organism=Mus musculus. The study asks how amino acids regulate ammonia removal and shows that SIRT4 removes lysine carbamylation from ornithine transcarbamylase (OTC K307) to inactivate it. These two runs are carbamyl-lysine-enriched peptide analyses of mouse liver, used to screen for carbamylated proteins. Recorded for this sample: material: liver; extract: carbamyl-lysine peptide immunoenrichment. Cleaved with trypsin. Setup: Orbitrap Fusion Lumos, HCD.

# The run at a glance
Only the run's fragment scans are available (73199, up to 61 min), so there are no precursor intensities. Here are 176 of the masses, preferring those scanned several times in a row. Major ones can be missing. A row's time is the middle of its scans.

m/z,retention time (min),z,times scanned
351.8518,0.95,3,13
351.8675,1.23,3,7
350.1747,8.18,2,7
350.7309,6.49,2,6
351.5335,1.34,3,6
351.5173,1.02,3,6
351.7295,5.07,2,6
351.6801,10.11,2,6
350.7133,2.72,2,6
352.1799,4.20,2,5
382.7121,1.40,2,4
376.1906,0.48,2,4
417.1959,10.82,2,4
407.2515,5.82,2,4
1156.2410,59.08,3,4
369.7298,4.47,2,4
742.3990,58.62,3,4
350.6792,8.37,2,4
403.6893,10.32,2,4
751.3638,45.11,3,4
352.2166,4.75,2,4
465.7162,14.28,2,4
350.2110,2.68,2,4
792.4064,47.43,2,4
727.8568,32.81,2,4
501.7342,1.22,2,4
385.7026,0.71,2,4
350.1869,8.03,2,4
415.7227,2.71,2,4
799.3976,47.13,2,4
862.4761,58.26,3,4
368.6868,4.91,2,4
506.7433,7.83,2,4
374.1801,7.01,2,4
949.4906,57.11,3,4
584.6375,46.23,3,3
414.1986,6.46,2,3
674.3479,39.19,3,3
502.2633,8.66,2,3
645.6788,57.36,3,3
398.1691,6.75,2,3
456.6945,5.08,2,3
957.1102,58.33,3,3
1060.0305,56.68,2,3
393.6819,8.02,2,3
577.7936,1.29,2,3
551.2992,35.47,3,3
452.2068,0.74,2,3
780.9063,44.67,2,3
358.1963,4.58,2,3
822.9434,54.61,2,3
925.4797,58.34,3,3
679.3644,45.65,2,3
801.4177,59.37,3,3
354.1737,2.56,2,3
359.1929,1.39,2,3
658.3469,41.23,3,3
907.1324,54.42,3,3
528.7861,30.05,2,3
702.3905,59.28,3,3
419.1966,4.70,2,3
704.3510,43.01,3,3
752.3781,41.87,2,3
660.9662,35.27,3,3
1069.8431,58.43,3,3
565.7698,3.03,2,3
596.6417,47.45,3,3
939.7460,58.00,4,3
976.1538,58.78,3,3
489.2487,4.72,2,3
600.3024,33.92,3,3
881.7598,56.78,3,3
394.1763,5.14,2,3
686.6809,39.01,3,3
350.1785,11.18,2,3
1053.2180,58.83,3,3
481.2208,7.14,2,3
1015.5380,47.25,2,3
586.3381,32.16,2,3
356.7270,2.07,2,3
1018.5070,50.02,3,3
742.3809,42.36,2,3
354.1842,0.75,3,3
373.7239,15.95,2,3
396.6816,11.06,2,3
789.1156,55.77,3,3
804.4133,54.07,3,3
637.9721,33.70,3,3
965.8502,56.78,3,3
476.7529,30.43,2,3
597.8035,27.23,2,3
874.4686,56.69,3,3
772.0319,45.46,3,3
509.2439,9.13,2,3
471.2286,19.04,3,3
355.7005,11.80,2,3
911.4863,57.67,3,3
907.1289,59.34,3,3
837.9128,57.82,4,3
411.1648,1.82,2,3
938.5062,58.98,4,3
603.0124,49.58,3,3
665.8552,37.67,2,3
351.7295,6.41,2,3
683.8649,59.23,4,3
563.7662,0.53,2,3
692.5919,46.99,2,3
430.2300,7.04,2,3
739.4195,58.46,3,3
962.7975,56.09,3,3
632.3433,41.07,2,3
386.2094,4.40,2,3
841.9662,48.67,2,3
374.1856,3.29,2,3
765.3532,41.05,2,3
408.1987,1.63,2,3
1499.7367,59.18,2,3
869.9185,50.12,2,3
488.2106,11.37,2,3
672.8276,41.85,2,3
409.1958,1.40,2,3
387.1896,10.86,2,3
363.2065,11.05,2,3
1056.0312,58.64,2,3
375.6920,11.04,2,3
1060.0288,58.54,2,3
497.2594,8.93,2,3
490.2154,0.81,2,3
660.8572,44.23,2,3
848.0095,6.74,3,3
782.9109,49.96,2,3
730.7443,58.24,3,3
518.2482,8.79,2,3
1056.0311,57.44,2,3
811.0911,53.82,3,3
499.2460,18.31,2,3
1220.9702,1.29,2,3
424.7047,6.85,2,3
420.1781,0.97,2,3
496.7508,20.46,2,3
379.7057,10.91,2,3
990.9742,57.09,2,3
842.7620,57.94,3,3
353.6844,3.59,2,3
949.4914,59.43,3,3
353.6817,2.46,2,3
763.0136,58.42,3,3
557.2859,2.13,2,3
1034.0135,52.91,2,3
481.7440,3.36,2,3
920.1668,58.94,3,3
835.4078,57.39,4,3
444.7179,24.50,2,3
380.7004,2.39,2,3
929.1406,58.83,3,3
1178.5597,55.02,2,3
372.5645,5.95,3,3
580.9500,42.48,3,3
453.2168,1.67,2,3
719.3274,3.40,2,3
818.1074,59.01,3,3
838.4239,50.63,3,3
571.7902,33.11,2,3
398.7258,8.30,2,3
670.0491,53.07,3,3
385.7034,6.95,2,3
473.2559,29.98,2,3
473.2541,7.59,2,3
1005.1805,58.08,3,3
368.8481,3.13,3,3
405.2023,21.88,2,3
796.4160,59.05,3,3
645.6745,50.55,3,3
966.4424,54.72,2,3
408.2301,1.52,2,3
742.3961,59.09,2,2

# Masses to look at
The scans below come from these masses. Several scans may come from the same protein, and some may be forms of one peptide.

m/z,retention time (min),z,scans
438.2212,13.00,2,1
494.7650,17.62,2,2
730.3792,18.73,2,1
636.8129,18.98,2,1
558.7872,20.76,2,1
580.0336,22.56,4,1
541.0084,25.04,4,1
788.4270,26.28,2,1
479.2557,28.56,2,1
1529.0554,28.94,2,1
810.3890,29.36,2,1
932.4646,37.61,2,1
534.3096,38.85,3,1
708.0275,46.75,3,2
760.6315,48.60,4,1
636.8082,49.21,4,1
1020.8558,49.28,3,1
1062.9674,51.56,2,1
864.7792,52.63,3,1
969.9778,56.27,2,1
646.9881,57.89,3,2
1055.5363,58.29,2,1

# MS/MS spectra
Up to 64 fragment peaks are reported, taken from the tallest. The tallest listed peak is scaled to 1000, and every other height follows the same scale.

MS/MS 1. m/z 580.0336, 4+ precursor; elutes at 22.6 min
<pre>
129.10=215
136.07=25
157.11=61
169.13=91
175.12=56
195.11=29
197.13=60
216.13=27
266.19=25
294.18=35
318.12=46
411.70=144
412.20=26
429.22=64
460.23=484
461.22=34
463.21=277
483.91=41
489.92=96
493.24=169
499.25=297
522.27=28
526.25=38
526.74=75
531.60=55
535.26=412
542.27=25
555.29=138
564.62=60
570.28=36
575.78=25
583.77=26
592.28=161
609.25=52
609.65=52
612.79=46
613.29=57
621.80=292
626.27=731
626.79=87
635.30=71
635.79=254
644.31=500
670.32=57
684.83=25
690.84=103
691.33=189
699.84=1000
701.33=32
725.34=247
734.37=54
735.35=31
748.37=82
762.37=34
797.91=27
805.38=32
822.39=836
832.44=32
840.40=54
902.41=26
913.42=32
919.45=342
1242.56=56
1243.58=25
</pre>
Possible sequences:
1. RPMGQMRPDNSKPPVYGAC[Carbamidomethyl]R 99%
Source protein: Fumarylacetoacetase (Fah, P35505)
Identified fragments:
| m/z | ion |
|---|---|
| 699.84 | b12^2 |
| 822.39 | y7 |
| 626.27 | y5 |
| 460.23 | y8^2 |
| 535.26 | b9^2 |
| 919.45 | y8 |
| 499.25 | b13^3 |
| 463.21 | y4 |
| 635.79 | b11^2 |
| 725.34 | y6 |
| 691.33 | b12-NH3^2 |
| 592.28 | b10^2 |
| 411.70 | y7^2 |
| 690.84 | b12-H2O^2 |
| 169.13 | internal PV-CO |
| 626.79 | b11-H2O^2 |
| 748.37 | b13^2 |
| 526.74 | b9-NH3^2 |
| 429.22 | b7^2 |
| 157.11 | y1-H2O |
| 564.62 | b15^3 |
| 197.13 | internal PV |
| 175.12 | y1 |
| 531.60 | b14^3 |
| 840.40 | b7-NH3 |
| 609.25 | y5-NH3 |
| 318.12 | y2-NH3 |
| 526.25 | b9-H2O^2 |
| 570.28 | b5 |
| 294.18 | internal PPV |
| 805.38 | y7-NH3 |
| 701.33 | b6 |
| 195.11 | internal PP |
| 216.13 | internal SK |
| 583.77 | b10-NH3^2 |
| 136.07 | imm(Y) |
| 575.78 | precursor-NH3^4 |

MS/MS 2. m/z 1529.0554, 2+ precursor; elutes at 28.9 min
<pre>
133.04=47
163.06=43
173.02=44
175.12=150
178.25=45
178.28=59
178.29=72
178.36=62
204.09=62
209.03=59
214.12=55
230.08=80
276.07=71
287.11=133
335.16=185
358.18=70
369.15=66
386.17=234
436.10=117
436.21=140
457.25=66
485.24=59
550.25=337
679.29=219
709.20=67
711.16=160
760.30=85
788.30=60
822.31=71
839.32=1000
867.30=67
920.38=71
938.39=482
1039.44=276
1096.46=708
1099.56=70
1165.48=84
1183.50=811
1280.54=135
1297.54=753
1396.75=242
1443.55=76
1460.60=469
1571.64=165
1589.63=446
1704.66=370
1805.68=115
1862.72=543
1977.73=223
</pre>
Possible sequences:
1. VNDGVC[Carbamidomethyl]DC[Carbamidomethyl]C[Carbamidomethyl]DGTDEYNSGTVC[Carbamidomethyl]ENTC[Carbamidomethyl]R 99%
Source protein: Glucosidase 2 subunit beta (Prkcsh, O08795)
Identified fragments:
| m/z | ion |
|---|---|
| 839.32 | y6 |
| 1183.50 | y10 |
| 1297.54 | y11 |
| 1096.46 | y9 |
| 1862.72 | y16 |
| 938.39 | y7 |
| 1460.60 | y12 |
| 1589.63 | y13 |
| 1704.66 | y14 |
| 550.25 | y4 |
| 1039.44 | y8 |
| 386.17 | b4 |
| 1977.73 | y17 |
| 679.29 | y5 |
| 335.16 | y2 |
| 1571.64 | y13-H2O |
| 175.12 | y1 |
| 436.21 | y3 |
| 436.10 | internal C[Carbamidomethyl]DC[Carbamidomethyl] |
| 760.30 | b7 |
| 1165.48 | y10-H2O |
| 230.08 | internal ND |
| 1443.55 | y12-NH3 |
| 920.38 | y7-H2O |
| 276.07 | internal C[Carbamidomethyl]D |
| 822.31 | y6-NH3 |
| 358.18 | a4 |
| 369.15 | b4-NH3 |
| 485.24 | b5 |
| 214.12 | b2 |
| 133.04 | imm(C(cam)) |

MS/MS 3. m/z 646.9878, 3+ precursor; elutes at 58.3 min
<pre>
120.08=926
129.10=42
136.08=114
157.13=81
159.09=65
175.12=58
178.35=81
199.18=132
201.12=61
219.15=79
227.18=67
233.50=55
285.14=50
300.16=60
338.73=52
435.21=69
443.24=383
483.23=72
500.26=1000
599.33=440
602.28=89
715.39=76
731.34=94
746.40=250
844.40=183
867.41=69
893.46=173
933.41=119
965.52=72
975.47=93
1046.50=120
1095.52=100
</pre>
Possible sequences:
1. LLDMELEMAFFVGPGNR 99%
Source protein: Fumarylacetoacetase (Fah, P35505)
Identified fragments:
| m/z | ion |
|---|---|
| 500.26 | y5 |
| 120.08 | imm(F) |
| 599.33 | y6 |
| 443.24 | y4 |
| 746.40 | y7 |
| 844.40 | b7 |
| 893.46 | y8 |
| 199.18 | a2 |
| 1046.50 | b9 |
| 1095.52 | y10 |
| 975.47 | b8 |
| 602.28 | b5 |
| 483.23 | y5-NH3 |
| 227.18 | b2 |
| 175.12 | y1 |

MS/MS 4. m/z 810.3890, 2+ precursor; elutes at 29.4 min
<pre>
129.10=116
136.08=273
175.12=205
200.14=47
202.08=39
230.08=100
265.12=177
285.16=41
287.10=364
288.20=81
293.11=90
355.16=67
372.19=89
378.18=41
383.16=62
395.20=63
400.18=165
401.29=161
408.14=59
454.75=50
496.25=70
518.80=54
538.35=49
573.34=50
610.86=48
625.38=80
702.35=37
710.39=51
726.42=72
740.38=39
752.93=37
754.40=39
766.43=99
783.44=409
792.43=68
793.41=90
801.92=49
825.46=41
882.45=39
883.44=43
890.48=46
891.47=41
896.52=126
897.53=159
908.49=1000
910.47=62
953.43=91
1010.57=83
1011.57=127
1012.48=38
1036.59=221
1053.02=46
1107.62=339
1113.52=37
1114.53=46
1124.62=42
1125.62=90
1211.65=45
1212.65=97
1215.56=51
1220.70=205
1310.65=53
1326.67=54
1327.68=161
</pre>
Possible sequences:
1. YEDSNN[Deamidated]LGTSHLLR 65%
2. YEDSN[Deamidated]NLGTSHLLR 25%
The fragments leave the site open.
Source protein: Cytochrome b-c1 complex subunit 2, mitochondrial (Uqcrc2, Q9DB77)
Identified fragments, taking the likeliest candidate:
| m/z | ion |
|---|---|
| 783.44 | y7 |
| 136.08 | imm(Y) |
| 175.12 | y1 |
| 265.12 | a2 |
| 400.18 | internal NN[Deamidated]LG |
| 1327.68 | y12 |
| 401.29 | y3 |
| 1011.57 | y9 |
| 896.52 | y8 |
| 766.43 | y7-NH3 |
| 1212.65 | y11 |
| 1125.62 | y10 |
| 293.11 | b2 |
| 288.20 | y2 |
| 625.38 | y5 |
| 726.42 | y6 |
| 408.14 | b3 |
| 1310.65 | y12-NH3 |
| 538.35 | y4 |

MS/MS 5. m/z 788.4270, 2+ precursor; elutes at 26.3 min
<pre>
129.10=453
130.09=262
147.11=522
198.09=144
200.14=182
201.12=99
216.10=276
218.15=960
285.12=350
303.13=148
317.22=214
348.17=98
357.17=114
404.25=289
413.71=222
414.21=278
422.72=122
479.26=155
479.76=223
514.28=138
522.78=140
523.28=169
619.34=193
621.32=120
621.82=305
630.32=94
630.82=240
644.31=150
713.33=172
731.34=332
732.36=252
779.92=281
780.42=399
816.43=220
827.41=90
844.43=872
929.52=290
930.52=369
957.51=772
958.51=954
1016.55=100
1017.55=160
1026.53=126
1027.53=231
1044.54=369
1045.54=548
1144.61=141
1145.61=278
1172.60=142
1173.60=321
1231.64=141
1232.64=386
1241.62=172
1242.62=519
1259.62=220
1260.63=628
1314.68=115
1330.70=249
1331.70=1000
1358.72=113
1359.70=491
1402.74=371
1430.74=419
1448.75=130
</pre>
Possible sequences:
1. RGNNTTSLLSQSVAK 99%
Source protein: Cytochrome b-c1 complex subunit 2, mitochondrial (Uqcrc2, Q9DB77)
Identified fragments:
| m/z | ion |
|---|---|
| 218.15 | y2 |
| 844.43 | b8 |
| 957.51 | b9 |
| 147.11 | y1 |
| 1242.62 | b12-NH3 |
| 129.10 | y1-H2O |
| 780.42 | precursor-NH3^2 isotope |
| 1044.54 | b10 |
| 285.12 | internal SQS-H2O |
| 731.34 | b7 |
| 929.52 | a9 |
| 404.25 | y4 |
| 779.92 | precursor-NH3^2 |
| 216.10 | internal NT |
| 130.09 | y1-NH3 |
| 1330.70 | a13 |
| 413.71 | b8-H2O^2 |
| 1259.62 | b12 |
| 816.43 | a8 |
| 317.22 | y3 |
| 619.34 | y6 |
| 200.14 | y2-H2O |
| 713.33 | b7-H2O |
| 1241.62 | b12-H2O |
| 523.28 | b10^2 isotope |
| 479.26 | b9^2 |
| 644.31 | b6 |
| 303.13 | internal SQS |
| 198.09 | internal NT-H2O |
| 1172.60 | b11 |
| 1144.61 | a11 |
| 1231.64 | a12 |
| 522.78 | b10^2 |
| 1026.53 | b10-H2O |
| 422.72 | b8^2 |
| 621.32 | b12-H2O^2 |
| 357.17 | b7-H2O^2 |
| 1358.72 | b13 |
| 1016.55 | a10 |
| 201.12 | y2-NH3 |
| 630.32 | b12^2 |
| 827.41 | b8-NH3 |

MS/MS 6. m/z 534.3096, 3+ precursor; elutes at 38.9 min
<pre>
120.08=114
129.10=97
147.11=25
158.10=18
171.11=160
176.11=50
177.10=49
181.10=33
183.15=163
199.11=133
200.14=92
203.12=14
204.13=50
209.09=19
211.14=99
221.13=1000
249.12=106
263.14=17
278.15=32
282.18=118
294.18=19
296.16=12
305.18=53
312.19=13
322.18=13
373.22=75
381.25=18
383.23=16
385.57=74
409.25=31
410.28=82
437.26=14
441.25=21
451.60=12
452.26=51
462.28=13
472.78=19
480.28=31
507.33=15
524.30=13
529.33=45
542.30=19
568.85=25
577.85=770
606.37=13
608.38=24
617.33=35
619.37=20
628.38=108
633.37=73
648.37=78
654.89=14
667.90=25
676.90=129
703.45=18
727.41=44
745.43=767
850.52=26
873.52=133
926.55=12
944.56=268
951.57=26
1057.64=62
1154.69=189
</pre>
Possible sequences:
1. TFPTPIAKPPVFTGK 99%
Source protein: Lipoamide acyltransferase component of branched-chain alpha-keto acid dehydrogenase complex, mitochondrial (Dbt, P53395)
Identified fragments:
| m/z | ion |
|---|---|
| 221.13 | a2 |
| 577.85 | y11^2 |
| 745.43 | y7 |
| 944.56 | y9 |
| 1154.69 | y11 |
| 183.15 | internal PI-CO |
| 171.11 | internal PT-CO |
| 873.52 | y8 |
| 199.11 | internal PT |
| 676.90 | y13^2 |
| 282.18 | internal PIA |
| 120.08 | imm(F) |
| 628.38 | y12^2 |
| 249.12 | b2 |
| 211.14 | internal PI |
| 129.10 | y1-H2O |
| 200.14 | internal AK |
| 410.28 | internal PIAK |
| 648.37 | y6 |
| 373.22 | y7^2 |
| 1057.64 | y10 |
| 305.18 | y3 |
| 452.26 | y4 |
| 204.13 | y2 |
| 529.33 | y10^2 |
| 727.41 | y7-H2O |
| 181.10 | internal PT-H2O |
| 278.15 | internal PTP-H2O |
| 480.28 | internal PTPIA |
| 409.25 | internal PTPI |
| 568.85 | y11-H2O^2 |
| 667.90 | y13-H2O^2 |
| 147.11 | y1 |
| 608.38 | internal PTPIAK |
| 441.25 | internal PPVF |
| 619.37 | y12-H2O^2 |
| 294.18 | internal PPV |
| 542.30 | internal PPVFT |
| 472.78 | y9^2 |
| 383.23 | internal TPIA |
| 507.33 | internal PIAKP |
| 437.26 | y8^2 |
| 312.19 | internal TPI |
| 296.16 | internal PTP |
| 451.60 | y13^3 |
| 926.55 | y9-H2O |

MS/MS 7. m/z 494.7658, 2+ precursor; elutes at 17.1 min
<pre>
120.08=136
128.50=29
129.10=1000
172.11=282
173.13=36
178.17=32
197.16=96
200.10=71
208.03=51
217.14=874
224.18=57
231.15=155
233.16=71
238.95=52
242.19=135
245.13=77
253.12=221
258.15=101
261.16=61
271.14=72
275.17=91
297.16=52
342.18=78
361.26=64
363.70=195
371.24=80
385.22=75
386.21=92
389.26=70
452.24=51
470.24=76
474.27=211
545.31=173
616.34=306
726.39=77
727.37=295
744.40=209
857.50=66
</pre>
Possible sequences:
1. MIQAAAQQK 99%
Source protein: Sedoheptulokinase (Shpk, Q9D5J6)
Identified fragments:
| m/z | ion |
|---|---|
| 129.10 | y1-H2O |
| 217.14 | a2 |
| 616.34 | y6 |
| 727.37 | y7-NH3 |
| 474.27 | y4 |
| 744.40 | y7 |
| 545.31 | y5 |
| 258.15 | y2-NH3 |
| 386.21 | y3-NH3 |
| 275.17 | y2 |
| 342.18 | internal QAAA |
| 245.13 | b2 |
| 385.22 | y3-H2O |
| 271.14 | internal QAA |
| 200.10 | internal QA |

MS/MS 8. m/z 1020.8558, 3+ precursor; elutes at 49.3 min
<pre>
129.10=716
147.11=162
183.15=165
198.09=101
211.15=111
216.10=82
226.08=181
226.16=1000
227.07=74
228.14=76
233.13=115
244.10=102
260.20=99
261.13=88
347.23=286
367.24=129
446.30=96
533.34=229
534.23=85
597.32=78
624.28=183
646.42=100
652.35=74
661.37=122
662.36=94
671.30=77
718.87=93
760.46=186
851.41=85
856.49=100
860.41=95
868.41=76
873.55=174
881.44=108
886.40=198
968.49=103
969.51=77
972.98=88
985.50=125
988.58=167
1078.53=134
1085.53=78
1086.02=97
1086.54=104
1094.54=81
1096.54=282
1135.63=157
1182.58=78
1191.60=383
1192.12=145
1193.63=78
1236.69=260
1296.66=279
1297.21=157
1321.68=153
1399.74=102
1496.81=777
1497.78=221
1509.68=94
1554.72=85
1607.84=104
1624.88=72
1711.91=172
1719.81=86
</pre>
Possible sequences:
1. QDPKPLPYLC[Carbamidomethyl]HSQPYTFDINLSVSLK 99%
Source protein: Fumarylacetoacetase (Fah, P35505)
Identified fragments:
| m/z | ion |
|---|---|
| 226.16 | internal PK |
| 1496.81 | y13 |
| 129.10 | y1-H2O |
| 1191.60 | y20^2 |
| 347.23 | y3 |
| 1296.66 | y22^2 |
| 1236.69 | y11 |
| 533.34 | y5 |
| 760.46 | y7 |
| 226.08 | b2-H2O |
| 873.55 | y8 |
| 1711.91 | y15 |
| 988.58 | y9 |
| 183.15 | internal PL-CO |
| 147.11 | y1 |
| 1135.63 | y10 |
| 661.37 | b6-H2O |
| 233.13 | internal PY-CO |
| 211.15 | internal PL |
| 1607.84 | y14-NH3 |
| 244.10 | b2 |
| 1399.74 | y12 |
| 646.42 | y6 |
| 260.20 | y2 |
| 1086.02 | b18-NH3^2 |
| 446.30 | y4 |
| 662.36 | b6-NH3 |
| 718.87 | b12^2 |
| 261.13 | internal PY |
| 216.10 | a2 |
| 1094.54 | b18^2 |
| 1085.53 | b18-H2O^2 |
| 1182.58 | y20-H2O^2 |
| 671.30 | internal PYLC[Carbamidomethyl]H |
| 228.14 | internal IN |
| 227.07 | b2-NH3 |
| 1624.88 | y14 |

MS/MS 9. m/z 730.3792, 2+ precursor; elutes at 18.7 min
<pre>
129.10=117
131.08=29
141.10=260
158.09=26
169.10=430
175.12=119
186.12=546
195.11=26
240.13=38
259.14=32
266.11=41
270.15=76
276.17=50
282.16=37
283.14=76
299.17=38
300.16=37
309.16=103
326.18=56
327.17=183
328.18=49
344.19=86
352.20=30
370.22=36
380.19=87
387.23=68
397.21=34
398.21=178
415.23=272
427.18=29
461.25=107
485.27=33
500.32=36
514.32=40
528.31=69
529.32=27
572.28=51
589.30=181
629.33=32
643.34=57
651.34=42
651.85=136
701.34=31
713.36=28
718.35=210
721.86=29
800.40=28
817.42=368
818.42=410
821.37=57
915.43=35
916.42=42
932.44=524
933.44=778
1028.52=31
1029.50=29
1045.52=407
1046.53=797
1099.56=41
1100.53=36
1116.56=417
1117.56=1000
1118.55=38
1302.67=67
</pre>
Possible sequences:
1. GTK[Carbamidomethyl]AIDVEQGQTR 90%
Source protein: Fumarylacetoacetase (Fah, P35505)
Identified fragments:
| m/z | ion |
|---|---|
| 932.44 | y8 |
| 1116.56 | y10 |
| 1045.52 | y9 |
| 817.42 | y7 |
| 415.23 | b4 |
| 718.35 | y6 |
| 327.17 | b3-NH3 |
| 589.30 | y5 |
| 398.21 | b4-NH3 |
| 175.12 | y1 |
| 461.25 | y4 |
| 344.19 | b3 |
| 528.31 | b5 |
| 643.34 | b6 |
| 326.18 | b3-H2O |
| 572.28 | y5-NH3 |
| 276.17 | y2 |
| 651.34 | y11^2 |
| 1099.56 | y10-NH3 |
| 500.32 | a5 |
| 915.43 | y8-NH3 |
| 397.21 | b4-H2O |
| 259.14 | y2-NH3 |
| 1028.52 | y9-NH3 |
| 721.86 | precursor-NH3^2 |
| 131.08 | a2 |
| 800.40 | y7-NH3 |
| 158.09 | y1-NH3 |

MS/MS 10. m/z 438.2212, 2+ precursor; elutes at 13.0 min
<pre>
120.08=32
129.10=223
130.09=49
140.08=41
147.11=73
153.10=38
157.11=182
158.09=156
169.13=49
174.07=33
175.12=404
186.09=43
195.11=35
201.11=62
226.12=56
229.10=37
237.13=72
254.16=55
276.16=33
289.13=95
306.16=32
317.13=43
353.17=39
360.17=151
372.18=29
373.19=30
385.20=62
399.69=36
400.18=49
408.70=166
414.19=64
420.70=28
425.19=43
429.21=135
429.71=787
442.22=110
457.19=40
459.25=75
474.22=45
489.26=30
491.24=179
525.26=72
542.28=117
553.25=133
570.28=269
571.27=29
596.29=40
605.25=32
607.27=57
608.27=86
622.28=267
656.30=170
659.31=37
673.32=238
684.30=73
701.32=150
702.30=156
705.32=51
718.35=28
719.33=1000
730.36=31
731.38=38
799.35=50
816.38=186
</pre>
Against scan 1, the neutral mass is about 1441.68 Da lighter. The peaks in common include scan 1's b5, b6 and y1.
Possible sequences:
1. RPMGQMR 99%
Source protein: Fumarylacetoacetase (Fah, P35505)
Identified fragments:
| m/z | ion |
|---|---|
| 719.33 | y6 |
| 429.71 | precursor-NH3^2 |
| 175.12 | y1 |
| 570.28 | b5 |
| 622.28 | y5 |
| 673.32 | a6 |
| 157.11 | y1-H2O |
| 491.24 | y4 |
| 158.09 | y1-NH3 |
| 702.30 | y6-NH3 |
| 360.17 | y6^2 |
| 701.32 | b6 |
| 429.21 | precursor-H2O^2 |
| 553.25 | b5-NH3 |
| 542.28 | a5 |
| 442.22 | b4 |
| 289.13 | y2-NH3 |
| 684.30 | b6-NH3 |
| 237.13 | b2-NH3 |
| 385.20 | b3 |
| 201.11 | internal PM-CO |
| 254.16 | b2 |
| 474.22 | y4-NH3 |
| 186.09 | internal GQ |
| 425.19 | b4-NH3 |
| 317.13 | internal MGQ |
| 229.10 | internal PM |
| 605.25 | y5-NH3 |
| 306.16 | y2 |

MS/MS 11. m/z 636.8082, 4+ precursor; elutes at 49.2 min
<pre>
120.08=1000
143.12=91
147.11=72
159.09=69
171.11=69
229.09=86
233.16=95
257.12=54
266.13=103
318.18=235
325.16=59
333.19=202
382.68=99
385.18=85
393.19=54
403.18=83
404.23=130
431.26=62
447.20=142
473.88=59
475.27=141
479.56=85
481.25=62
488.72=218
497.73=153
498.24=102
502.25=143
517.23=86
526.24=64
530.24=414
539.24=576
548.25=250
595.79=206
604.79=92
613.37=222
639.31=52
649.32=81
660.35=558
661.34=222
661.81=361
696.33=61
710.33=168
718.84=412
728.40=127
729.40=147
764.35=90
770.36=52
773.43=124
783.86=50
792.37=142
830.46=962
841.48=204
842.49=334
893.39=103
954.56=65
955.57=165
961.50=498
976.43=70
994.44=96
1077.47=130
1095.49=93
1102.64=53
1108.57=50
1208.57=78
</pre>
Possible sequences:
1. HQHVFDETTLNNFMGLGQAAWK 99%
Source protein: Fumarylacetoacetase (Fah, P35505)
Identified fragments:
| m/z | ion |
|---|---|
| 120.08 | imm(F) |
| 830.46 | y8 |
| 539.24 | b9-H2O^2 |
| 660.35 | y6 |
| 961.50 | y9 |
| 718.84 | b12^2 |
| 661.81 | b11^2 |
| 548.25 | b9^2 |
| 488.72 | b8-H2O^2 |
| 595.79 | b10-H2O^2 |
| 333.19 | y2 |
| 710.33 | b12-NH3^2 |
| 497.73 | b8^2 |
| 502.25 | b4 |
| 447.20 | b7^2 |
| 792.37 | b13^2 |
| 475.27 | y4 |
| 1077.47 | b9-H2O |
| 404.23 | y3 |
| 773.43 | y7 |
| 893.39 | b7 |
| 266.13 | b2 |
| 382.68 | b6^2 |
| 994.44 | b8 |
| 1095.49 | b9 |
| 604.79 | b10^2 |
| 764.35 | b6 |
| 229.09 | internal NN |
| 385.18 | b3-H2O |
| 479.56 | b12^3 |
| 403.18 | b3 |
| 649.32 | b5 |
| 1208.57 | b10 |
| 147.11 | y1 |
| 976.43 | b8-H2O |
| 159.09 | imm(W) |
| 481.25 | y9^2 |
| 257.12 | internal GQA |
| 1108.57 | y10 |
| 783.86 | b13-NH3^2 |
Likely interfering peptide: GLFIIDPNGVVK, charge 2, m/z 636.37; its peaks: b2 171.11, b3 318.18, b4 431.26, y6 613.37, y7 728.40, y8 841.48, y9 954.56

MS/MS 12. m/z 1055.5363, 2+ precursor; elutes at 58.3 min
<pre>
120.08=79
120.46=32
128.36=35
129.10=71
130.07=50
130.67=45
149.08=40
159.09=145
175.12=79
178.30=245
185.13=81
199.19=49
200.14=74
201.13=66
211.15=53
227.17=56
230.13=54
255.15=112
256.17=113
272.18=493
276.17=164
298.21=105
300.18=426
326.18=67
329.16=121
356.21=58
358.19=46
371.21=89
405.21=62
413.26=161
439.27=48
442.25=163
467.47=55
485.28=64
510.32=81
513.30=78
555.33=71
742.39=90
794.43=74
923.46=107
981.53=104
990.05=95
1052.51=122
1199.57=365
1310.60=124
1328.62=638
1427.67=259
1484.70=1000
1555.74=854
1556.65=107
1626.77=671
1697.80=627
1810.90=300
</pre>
Possible sequences:
1. WLLAAAGVEFEEEFLETR 90%
Source protein: Glutathione S-transferase A4 (Gsta4, P24472)
Identified fragments:
| m/z | ion |
|---|---|
| 1484.70 | y12 |
| 1555.74 | y13 |
| 1626.77 | y14 |
| 1328.62 | y10 |
| 1697.80 | y15 |
| 272.18 | a2 |
| 300.18 | b2 |
| 1199.57 | y9 |
| 1810.90 | y16 |
| 1427.67 | y11 |
| 276.17 | y2 |
| 413.26 | b3 |
| 159.09 | imm(W) |
| 1310.60 | y10-H2O |
| 1052.51 | y8 |
| 256.17 | internal LAA |
| 923.46 | y7 |
| 298.21 | internal LLA |
| 175.12 | y1 |
| 120.08 | imm(F) |
| 555.33 | b5 |
| 405.21 | y3 |

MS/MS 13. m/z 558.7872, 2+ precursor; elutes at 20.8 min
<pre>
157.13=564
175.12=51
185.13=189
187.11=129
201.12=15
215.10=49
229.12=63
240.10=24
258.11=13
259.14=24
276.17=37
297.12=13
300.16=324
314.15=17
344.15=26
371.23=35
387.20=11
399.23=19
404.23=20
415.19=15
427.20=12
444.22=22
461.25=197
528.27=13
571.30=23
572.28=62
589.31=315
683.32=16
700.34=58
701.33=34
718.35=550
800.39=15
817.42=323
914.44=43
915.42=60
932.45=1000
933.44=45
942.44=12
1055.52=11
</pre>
Against scan 9, the neutral mass is about 343.18 Da lighter. The peaks in common include that scan's y1, y2, y4, y5, y6, y7 and y8. Shifted by that mass: that scan's b5 to 185.13 (b2 here), b6 to 300.16 (b3 here).
Possible sequences:
1. AIDVEQGQTR 99%
Source protein: Fumarylacetoacetase (Fah, P35505)
Identified fragments:
| m/z | ion |
|---|---|
| 932.45 | y8 |
| 157.13 | a2 |
| 718.35 | y6 |
| 300.16 | b3 |
| 817.42 | y7 |
| 589.31 | y5 |
| 461.25 | y4 |
| 185.13 | b2 |
| 187.11 | internal DV-CO |
| 229.12 | internal ID |
| 572.28 | y5-NH3 |
| 915.42 | y8-NH3 |
| 700.34 | y6-H2O |
| 175.12 | y1 |
| 215.10 | internal DV |
| 914.44 | y8-H2O |
| 276.17 | y2 |
| 371.23 | a4 |
| 701.33 | y6-NH3 |
| 344.15 | internal DVE |
| 259.14 | y2-NH3 |
| 240.10 | internal EQ-H2O |
| 571.30 | y5-H2O |
| 444.22 | y4-NH3 |
| 404.23 | y3 |
| 399.23 | b4 |
| 314.15 | internal QGQ |
| 800.39 | y7-NH3 |
| 201.12 | internal ID-CO |
| 528.27 | b5 |
| 258.11 | internal EQ |
| 387.20 | y3-NH3 |

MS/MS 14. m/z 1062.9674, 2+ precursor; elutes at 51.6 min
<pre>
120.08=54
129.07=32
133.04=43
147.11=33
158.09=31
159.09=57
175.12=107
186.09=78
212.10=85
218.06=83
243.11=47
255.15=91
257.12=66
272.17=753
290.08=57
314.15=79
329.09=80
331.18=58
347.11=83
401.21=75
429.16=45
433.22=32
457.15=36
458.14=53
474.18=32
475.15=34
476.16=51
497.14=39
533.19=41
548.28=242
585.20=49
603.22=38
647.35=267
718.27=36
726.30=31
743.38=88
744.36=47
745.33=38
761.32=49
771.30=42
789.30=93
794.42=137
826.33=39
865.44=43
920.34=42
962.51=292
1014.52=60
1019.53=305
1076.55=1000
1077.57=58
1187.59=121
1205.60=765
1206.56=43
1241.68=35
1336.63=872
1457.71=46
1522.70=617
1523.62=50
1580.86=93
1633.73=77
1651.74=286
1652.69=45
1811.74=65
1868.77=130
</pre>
Possible sequences:
1. AGQGC[Carbamidomethyl]EWMEGGPAFVFEPR 99%
Source protein: Sedoheptulokinase (Shpk, Q9D5J6)
Identified fragments:
| m/z | ion |
|---|---|
| 1076.55 | y10 |
| 1336.63 | y12 |
| 1205.60 | y11 |
| 272.17 | y2 |
| 1522.70 | y13 |
| 1019.53 | y9 |
| 962.51 | y8 |
| 1651.74 | y14 |
| 647.35 | y5 |
| 548.28 | y4 |
| 794.42 | y6 |
| 1187.59 | y11-H2O |
| 175.12 | y1 |
| 789.30 | b7 |
| 255.15 | y2-NH3 |
| 212.10 | internal GGP |
| 218.06 | internal GC[Carbamidomethyl] |
| 314.15 | b4 |
| 186.09 | internal GQ |
| 1633.73 | y14-H2O |
| 401.21 | y3 |
| 257.12 | b3 |
| 159.09 | imm(W) |
| 120.08 | imm(F) |
| 476.16 | internal C[Carbamidomethyl]EW |
| 585.20 | b6-H2O |
| 243.11 | internal GQG |
| 133.04 | imm(C(cam)) |
| 865.44 | y7 |
| 920.34 | b8 |
| 603.22 | b6 |
| 457.15 | b5-NH3 |
| 474.18 | b5 |
| 129.07 | b2 |
| 158.09 | y1-NH3 |

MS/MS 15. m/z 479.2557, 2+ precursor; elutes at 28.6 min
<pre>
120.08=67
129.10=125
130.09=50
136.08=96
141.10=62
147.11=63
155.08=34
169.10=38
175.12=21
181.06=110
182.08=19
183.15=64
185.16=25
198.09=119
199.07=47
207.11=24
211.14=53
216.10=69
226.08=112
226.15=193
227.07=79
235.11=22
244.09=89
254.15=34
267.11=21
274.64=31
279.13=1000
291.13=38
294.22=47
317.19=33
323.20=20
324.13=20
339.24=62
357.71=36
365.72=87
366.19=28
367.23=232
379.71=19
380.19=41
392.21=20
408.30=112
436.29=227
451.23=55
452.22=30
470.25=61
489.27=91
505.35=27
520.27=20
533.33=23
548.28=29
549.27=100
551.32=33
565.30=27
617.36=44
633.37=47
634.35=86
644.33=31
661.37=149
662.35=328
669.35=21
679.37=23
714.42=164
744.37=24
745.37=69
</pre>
Possible sequences:
1. QDPKPLPY 99%
Source protein: Fumarylacetoacetase (Fah, P35505)
Identified fragments:
| m/z | ion |
|---|---|
| 279.13 | y2 |
| 662.35 | b6-NH3 |
| 436.29 | internal PKPL |
| 226.15 | internal PK |
| 714.42 | y6 |
| 661.37 | b6-H2O |
| 226.08 | b2-H2O |
| 549.27 | b5-NH3 |
| 136.08 | imm(Y) |
| 489.27 | y4 |
| 244.09 | b2 |
| 227.07 | b2-NH3 |
| 216.10 | a2 |
| 183.15 | internal PL-CO |
| 339.24 | internal KPL |
| 470.25 | precursor-H2O^2 |
| 451.23 | b4-H2O |
| 211.14 | internal PL |
| 617.36 | y5 |
| 357.71 | y6^2 |
| 274.64 | b5-H2O^2 |
| 452.22 | b4-NH3 |
| 548.28 | b5-H2O |
| 679.37 | b6 |
| 392.21 | y3 |
| 379.71 | b7-H2O^2 |
| 182.08 | y1 |

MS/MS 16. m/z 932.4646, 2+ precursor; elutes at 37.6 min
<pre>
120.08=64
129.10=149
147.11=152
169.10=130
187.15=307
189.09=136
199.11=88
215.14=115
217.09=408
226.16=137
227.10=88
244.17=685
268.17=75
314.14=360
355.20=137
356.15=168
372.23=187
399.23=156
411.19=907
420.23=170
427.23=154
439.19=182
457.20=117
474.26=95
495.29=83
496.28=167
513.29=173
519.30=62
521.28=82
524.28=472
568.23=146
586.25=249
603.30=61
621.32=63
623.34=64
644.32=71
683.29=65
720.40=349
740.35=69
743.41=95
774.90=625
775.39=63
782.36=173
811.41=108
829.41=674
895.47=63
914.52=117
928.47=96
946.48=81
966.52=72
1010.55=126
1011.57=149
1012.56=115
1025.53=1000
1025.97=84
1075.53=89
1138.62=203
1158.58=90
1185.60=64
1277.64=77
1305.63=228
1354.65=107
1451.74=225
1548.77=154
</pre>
Possible sequences:
1. SEVPPTDIPVPEETEPK 99%
Source protein: Glucosidase 2 subunit beta (Prkcsh, O08795)
Identified fragments:
| m/z | ion |
|---|---|
| 1025.53 | y9 |
| 411.19 | internal PPTD |
| 244.17 | y2 |
| 829.41 | y7 |
| 774.90 | y14^2 |
| 524.28 | internal PPTDI |
| 217.09 | b2 |
| 1451.74 | y13 |
| 1138.62 | y10 |
| 1548.77 | y14 |
| 147.11 | y1 |
| 129.10 | y1-H2O |
| 355.20 | y3-H2O |
| 226.16 | y2-H2O |
| 189.09 | a2 |
| 811.41 | y7-H2O |
| 928.47 | y8 |
| 474.26 | y4 |
| 603.30 | y5 |

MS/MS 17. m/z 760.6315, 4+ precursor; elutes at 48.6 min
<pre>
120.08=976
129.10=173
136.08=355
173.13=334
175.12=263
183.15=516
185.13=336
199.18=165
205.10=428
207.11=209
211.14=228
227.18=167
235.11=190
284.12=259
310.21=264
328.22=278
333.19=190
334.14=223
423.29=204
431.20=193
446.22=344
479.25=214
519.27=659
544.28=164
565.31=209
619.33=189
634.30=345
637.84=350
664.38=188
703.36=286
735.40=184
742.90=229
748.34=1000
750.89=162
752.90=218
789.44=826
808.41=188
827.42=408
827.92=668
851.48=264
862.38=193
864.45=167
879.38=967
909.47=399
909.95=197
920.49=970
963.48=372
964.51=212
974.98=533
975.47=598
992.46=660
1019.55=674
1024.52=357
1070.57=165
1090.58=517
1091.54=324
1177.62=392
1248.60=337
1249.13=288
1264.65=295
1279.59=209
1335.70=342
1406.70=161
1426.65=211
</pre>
Possible sequences:
1. FGEPIPISK[Carbamidomethyl]AHEHIFGMVLMNDWSAR 55%
2. FGEPIPISKAH[Carbamidomethyl]EHIFGMVLMNDWSAR 10%
3. FGEPIPISKAHEH[Carbamidomethyl]IFGMVLMNDWSAR 10%
The fragments leave the site open.
Source protein: Fumarylacetoacetase (Fah, P35505), if the peptide is right
Identified fragments, taking the likeliest candidate:
| m/z | ion |
|---|---|
| 748.34 | y6 |
| 120.08 | imm(F) |
| 879.38 | y7 |
| 992.46 | y8 |
| 519.27 | y4 |
| 974.98 | b17^2 |
| 205.10 | b2 |
| 909.47 | b16^2 |
| 1024.52 | b18^2 |
| 634.30 | y5 |
| 1248.60 | y21^2 |
| 1091.54 | y9 |
| 175.12 | y1 |
| 284.12 | internal GEP |
| 334.14 | b3 |
| 1426.65 | y12 |
| 1279.59 | y11 |
| 431.20 | b4 |
| 333.19 | y3 |
| 544.28 | b5 |
| 750.89 | b13^2 |

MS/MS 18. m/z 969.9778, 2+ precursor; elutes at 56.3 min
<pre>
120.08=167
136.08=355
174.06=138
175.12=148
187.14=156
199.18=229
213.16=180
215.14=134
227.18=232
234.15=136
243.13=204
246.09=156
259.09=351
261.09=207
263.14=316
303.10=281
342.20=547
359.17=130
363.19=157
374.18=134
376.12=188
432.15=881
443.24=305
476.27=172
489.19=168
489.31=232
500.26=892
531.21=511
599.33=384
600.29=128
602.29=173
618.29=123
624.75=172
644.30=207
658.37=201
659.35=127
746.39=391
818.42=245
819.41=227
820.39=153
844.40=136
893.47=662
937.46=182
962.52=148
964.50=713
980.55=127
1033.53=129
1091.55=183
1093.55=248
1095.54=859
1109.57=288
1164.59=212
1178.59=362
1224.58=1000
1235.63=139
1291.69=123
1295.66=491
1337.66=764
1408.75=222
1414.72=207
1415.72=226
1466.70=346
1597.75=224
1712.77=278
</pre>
Same neutral mass as scan 3, at another charge, but 2 min earlier. Recurring here: scan 3's b7, y1, y4, y5, y6, y7, y8 and y10.
Possible sequences:
1. LLDMELEMAFFVGPGNR 99%
Source protein: Fumarylacetoacetase (Fah, P35505)
Identified fragments:
| m/z | ion |
|---|---|
| 1224.58 | y11 |
| 500.26 | y5 |
| 1095.54 | y10 |
| 1337.66 | y12 |
| 964.50 | y9 |
| 893.47 | y8 |
| 342.20 | b3 |
| 746.39 | y7 |
| 599.33 | y6 |
| 1466.70 | y13 |
| 443.24 | y4 |
| 1712.77 | y15 |
| 227.18 | b2 |
| 199.18 | a2 |
| 1597.75 | y14 |
| 261.09 | internal ME |
| 243.13 | internal EL |
| 376.12 | internal DME |
| 602.29 | b5 |
| 120.08 | imm(F) |
| 175.12 | y1 |
| 844.40 | b7 |
| 374.18 | internal MEL |

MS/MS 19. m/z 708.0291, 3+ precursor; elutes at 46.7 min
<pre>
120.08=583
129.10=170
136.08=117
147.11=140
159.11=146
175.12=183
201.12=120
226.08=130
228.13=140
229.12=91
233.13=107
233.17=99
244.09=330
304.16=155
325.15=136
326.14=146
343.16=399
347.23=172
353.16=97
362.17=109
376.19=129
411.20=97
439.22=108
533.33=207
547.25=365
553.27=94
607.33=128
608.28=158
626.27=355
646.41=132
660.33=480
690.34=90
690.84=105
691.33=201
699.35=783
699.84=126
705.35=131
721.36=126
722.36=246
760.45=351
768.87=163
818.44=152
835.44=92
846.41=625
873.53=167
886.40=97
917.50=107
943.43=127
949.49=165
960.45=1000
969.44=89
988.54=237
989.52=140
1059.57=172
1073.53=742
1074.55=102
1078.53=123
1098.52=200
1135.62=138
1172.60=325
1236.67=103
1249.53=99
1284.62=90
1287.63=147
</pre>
Compared with scan 8, this peptide measures about 938.48 Da lighter. Recurring here: scan 8's y1, y3, y5, y6, y7, y8, y10 and y11.
Possible sequences:
1. LC[Carbamidomethyl]HSQPYTFDINLSVSLK 99%
Source protein: Fumarylacetoacetase (Fah, P35505)
Identified fragments:
| m/z | ion |
|---|---|
| 120.08 | imm(F) |
| 343.16 | internal DIN |
| 626.27 | b5 |
| 760.45 | y7 |
| 533.33 | y5 |
| 347.23 | y3 |
| 129.10 | y1-H2O |
| 873.53 | y8 |
| 147.11 | y1 |
| 1135.62 | y10 |
| 646.41 | y6 |
| 376.19 | internal FDI |
| 136.08 | imm(Y) |
| 362.17 | b6^2 |
| 1236.67 | y11 |
| 1249.53 | b10 |
| 886.40 | b7 |
| 353.16 | b6-H2O^2 |
| 969.44 | b8-H2O |

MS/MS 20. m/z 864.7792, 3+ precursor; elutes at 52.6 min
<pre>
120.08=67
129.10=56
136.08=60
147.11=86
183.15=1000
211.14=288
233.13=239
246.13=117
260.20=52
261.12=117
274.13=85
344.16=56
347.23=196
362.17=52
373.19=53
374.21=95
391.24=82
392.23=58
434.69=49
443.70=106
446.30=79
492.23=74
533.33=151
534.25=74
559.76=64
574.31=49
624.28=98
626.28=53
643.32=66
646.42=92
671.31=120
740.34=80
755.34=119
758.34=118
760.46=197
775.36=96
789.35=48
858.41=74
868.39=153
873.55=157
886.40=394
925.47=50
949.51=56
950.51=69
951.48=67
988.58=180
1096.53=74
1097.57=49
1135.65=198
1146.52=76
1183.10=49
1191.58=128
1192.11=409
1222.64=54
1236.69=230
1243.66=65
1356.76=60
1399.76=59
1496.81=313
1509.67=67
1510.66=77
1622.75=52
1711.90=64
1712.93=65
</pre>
Relative to scan 8, this peptide measures about 468.23 Da lighter. Shared peaks include that scan's y8, y9, y10, y11, y12, y13, y15 and y20^2.
Possible sequences:
1. PLPYLC[Carbamidomethyl]HSQPYTFDINLSVSLK 98%
Source protein: Fumarylacetoacetase (Fah, P35505)
Identified fragments:
| m/z | ion |
|---|---|
| 183.15 | a2 |
| 1496.81 | y13 |
| 211.14 | b2 |
| 233.13 | internal PY-CO |
| 1236.69 | y11 |
| 1135.65 | y10 |
| 760.46 | y7 |
| 347.23 | y3 |
| 988.58 | y9 |
| 873.55 | y8 |
| 533.33 | y5 |
| 1191.58 | y20^2 |
| 758.34 | internal PYLC[Carbamidomethyl]HS |
| 246.13 | internal LC[Carbamidomethyl]-CO |
| 261.12 | internal PY |
| 646.42 | y6 |
| 147.11 | y1 |
| 274.13 | internal LC[Carbamidomethyl] |
| 446.30 | y4 |
| 1096.53 | b9 |
| 120.08 | imm(F) |
| 1711.90 | y15 |
| 136.08 | imm(Y) |
| 1399.76 | y12 |
| 344.16 | internal PYT-H2O |
| 129.10 | y1-H2O |
| 260.20 | y2 |
| 362.17 | internal PYT |
| 1183.10 | y20-NH3^2 |

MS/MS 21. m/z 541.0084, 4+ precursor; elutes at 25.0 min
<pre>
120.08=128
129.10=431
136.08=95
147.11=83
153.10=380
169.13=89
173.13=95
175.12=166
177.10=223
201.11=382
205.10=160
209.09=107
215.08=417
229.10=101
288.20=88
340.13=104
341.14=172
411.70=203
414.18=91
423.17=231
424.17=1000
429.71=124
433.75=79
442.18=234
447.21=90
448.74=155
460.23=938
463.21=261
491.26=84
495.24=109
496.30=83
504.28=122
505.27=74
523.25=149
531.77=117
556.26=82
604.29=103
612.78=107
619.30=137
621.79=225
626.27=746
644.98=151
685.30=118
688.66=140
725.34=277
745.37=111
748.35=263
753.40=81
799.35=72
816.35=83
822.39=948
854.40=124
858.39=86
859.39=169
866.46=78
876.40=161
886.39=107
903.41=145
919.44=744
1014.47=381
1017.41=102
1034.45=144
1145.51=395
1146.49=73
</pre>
Relative to scan 1, this peptide measures about 156.10 Da lighter. Shared peaks include scan 1's y1, y4, y5, y6, y7, y7^2, y8 and y8^2. Shifted by that mass, divided by the ion's charge: that scan's b5 to 414.18 (b4 here), b12^2 to 621.79 (b11^2 here), b13^3 to 447.21 (b12^3 here).
Possible sequences:
1. PMGQMRPDNSKPPVYGAC[Carbamidomethyl]R 99%
Source protein: Fumarylacetoacetase (Fah, P35505)
Identified fragments:
| m/z | ion |
|---|---|
| 822.39 | y7 |
| 460.23 | y8^2 |
| 626.27 | y5 |
| 919.44 | y8 |
| 201.11 | a2 |
| 725.34 | y6 |
| 463.21 | y4 |
| 621.79 | b11^2 |
| 411.70 | y7^2 |
| 175.12 | y1 |
| 644.98 | y17^3 |
| 688.66 | y18^3 |
| 612.78 | b11-H2O^2 |
| 229.10 | b2 |
| 136.08 | imm(Y) |
| 414.18 | b4 |
| 447.21 | b12^3 |

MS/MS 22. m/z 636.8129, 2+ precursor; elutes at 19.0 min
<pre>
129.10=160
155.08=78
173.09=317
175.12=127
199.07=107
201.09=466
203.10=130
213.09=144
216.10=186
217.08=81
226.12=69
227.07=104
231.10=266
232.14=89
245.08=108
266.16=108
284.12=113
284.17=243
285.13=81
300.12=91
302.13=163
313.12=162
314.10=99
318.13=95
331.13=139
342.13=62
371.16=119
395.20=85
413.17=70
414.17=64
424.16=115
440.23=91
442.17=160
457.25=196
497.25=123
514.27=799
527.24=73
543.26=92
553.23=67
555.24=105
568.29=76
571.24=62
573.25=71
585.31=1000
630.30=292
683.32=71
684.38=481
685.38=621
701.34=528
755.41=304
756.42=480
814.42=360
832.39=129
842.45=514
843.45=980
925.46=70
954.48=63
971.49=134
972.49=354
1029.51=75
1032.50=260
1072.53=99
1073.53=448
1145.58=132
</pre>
Possible sequences:
1. AETESAVAGPQGR 99%
Source protein: Sedoheptulokinase (Shpk, Q9D5J6)
Identified fragments:
| m/z | ion |
|---|---|
| 585.31 | y6 |
| 514.27 | y5 |
| 842.45 | y9 |
| 684.38 | y7 |
| 201.09 | b2 |
| 173.09 | a2 |
| 755.41 | y8 |
| 457.25 | y4 |
| 302.13 | b3 |
| 971.49 | y10 |
| 175.12 | y1 |
| 497.25 | y5-NH3 |
| 1072.53 | y11 |
| 318.13 | internal TES |
| 300.12 | internal TES-H2O |
| 440.23 | y4-NH3 |
| 232.14 | y2 |
| 568.29 | y6-NH3 |
| 226.12 | internal AGP |
| 571.24 | b6-H2O |

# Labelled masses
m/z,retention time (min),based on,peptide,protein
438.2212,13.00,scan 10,RPMGQMR,Fah
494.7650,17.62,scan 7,MIQAAAQQK,Shpk
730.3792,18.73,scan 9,GTK[Carbamidomethyl]AIDVEQGQTR,Fah
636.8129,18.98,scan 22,AETESAVAGPQGR,Shpk
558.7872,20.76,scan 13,AIDVEQGQTR,Fah
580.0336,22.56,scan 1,RPMGQMRPDNSKPPVYGAC[Carbamidomethyl]R,Fah
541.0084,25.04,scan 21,PMGQMRPDNSKPPVYGAC[Carbamidomethyl]R,Fah
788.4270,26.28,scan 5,RGNNTTSLLSQSVAK,Uqcrc2
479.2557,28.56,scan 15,QDPKPLPY,Fah
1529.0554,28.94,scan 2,VNDGVC[Carbamidomethyl]DC[Carbamidomethyl]C[Carbamidomethyl]DGTDEYNSGTVC[Carbamidomethyl]ENTC[Carbamidomethyl]R,Prkcsh
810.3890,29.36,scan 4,YEDSNN[Deamidated]LGTSHLLR (site uncertain),Uqcrc2
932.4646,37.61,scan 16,SEVPPTDIPVPEETEPK,Prkcsh
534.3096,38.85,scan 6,TFPTPIAKPPVFTGK,Dbt
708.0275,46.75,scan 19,LC[Carbamidomethyl]HSQPYTFDINLSVSLK,Fah
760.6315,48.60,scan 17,FGEPIPISK[Carbamidomethyl]AHEHIFGMVLMNDWSAR (uncertain),"Fah, if the peptide is right"
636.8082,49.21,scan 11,HQHVFDETTLNNFMGLGQAAWK,Fah
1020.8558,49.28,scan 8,QDPKPLPYLC[Carbamidomethyl]HSQPYTFDINLSVSLK,Fah
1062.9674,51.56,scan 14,AGQGC[Carbamidomethyl]EWMEGGPAFVFEPR,Shpk
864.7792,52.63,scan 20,PLPYLC[Carbamidomethyl]HSQPYTFDINLSVSLK,Fah
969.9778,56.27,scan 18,LLDMELEMAFFVGPGNR,Fah
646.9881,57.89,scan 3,LLDMELEMAFFVGPGNR,Fah
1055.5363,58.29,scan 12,WLLAAAGVEFEEEFLETR,Gsta4

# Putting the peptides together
- Scans 1, 3, 8, 9, 10, 11, 13, 15, 18, 19, 20 and 21: 11 peptides of Fumarylacetoacetase (Fah, P35505). These scans cover residues 58-79, 175-211, 279-304 and 369-381 of its 419 residues. Scan 17 may belong here too.
- Scans 2 and 16: 2 peptides of Glucosidase 2 subunit beta (Prkcsh, O08795). These scans cover residues 92-117 and 282-298 of its 521 residues.
- Scans 4 and 5: 2 peptides of Cytochrome b-c1 complex subunit 2, mitochondrial (Uqcrc2, Q9DB77). These scans cover residues 71-84 and 301-315 of its 453 residues.
- Scans 7, 14 and 22: 3 peptides of Sedoheptulokinase (Shpk, Q9D5J6). These scans cover residues 44-56, 99-117 and 352-360 of its 476 residues.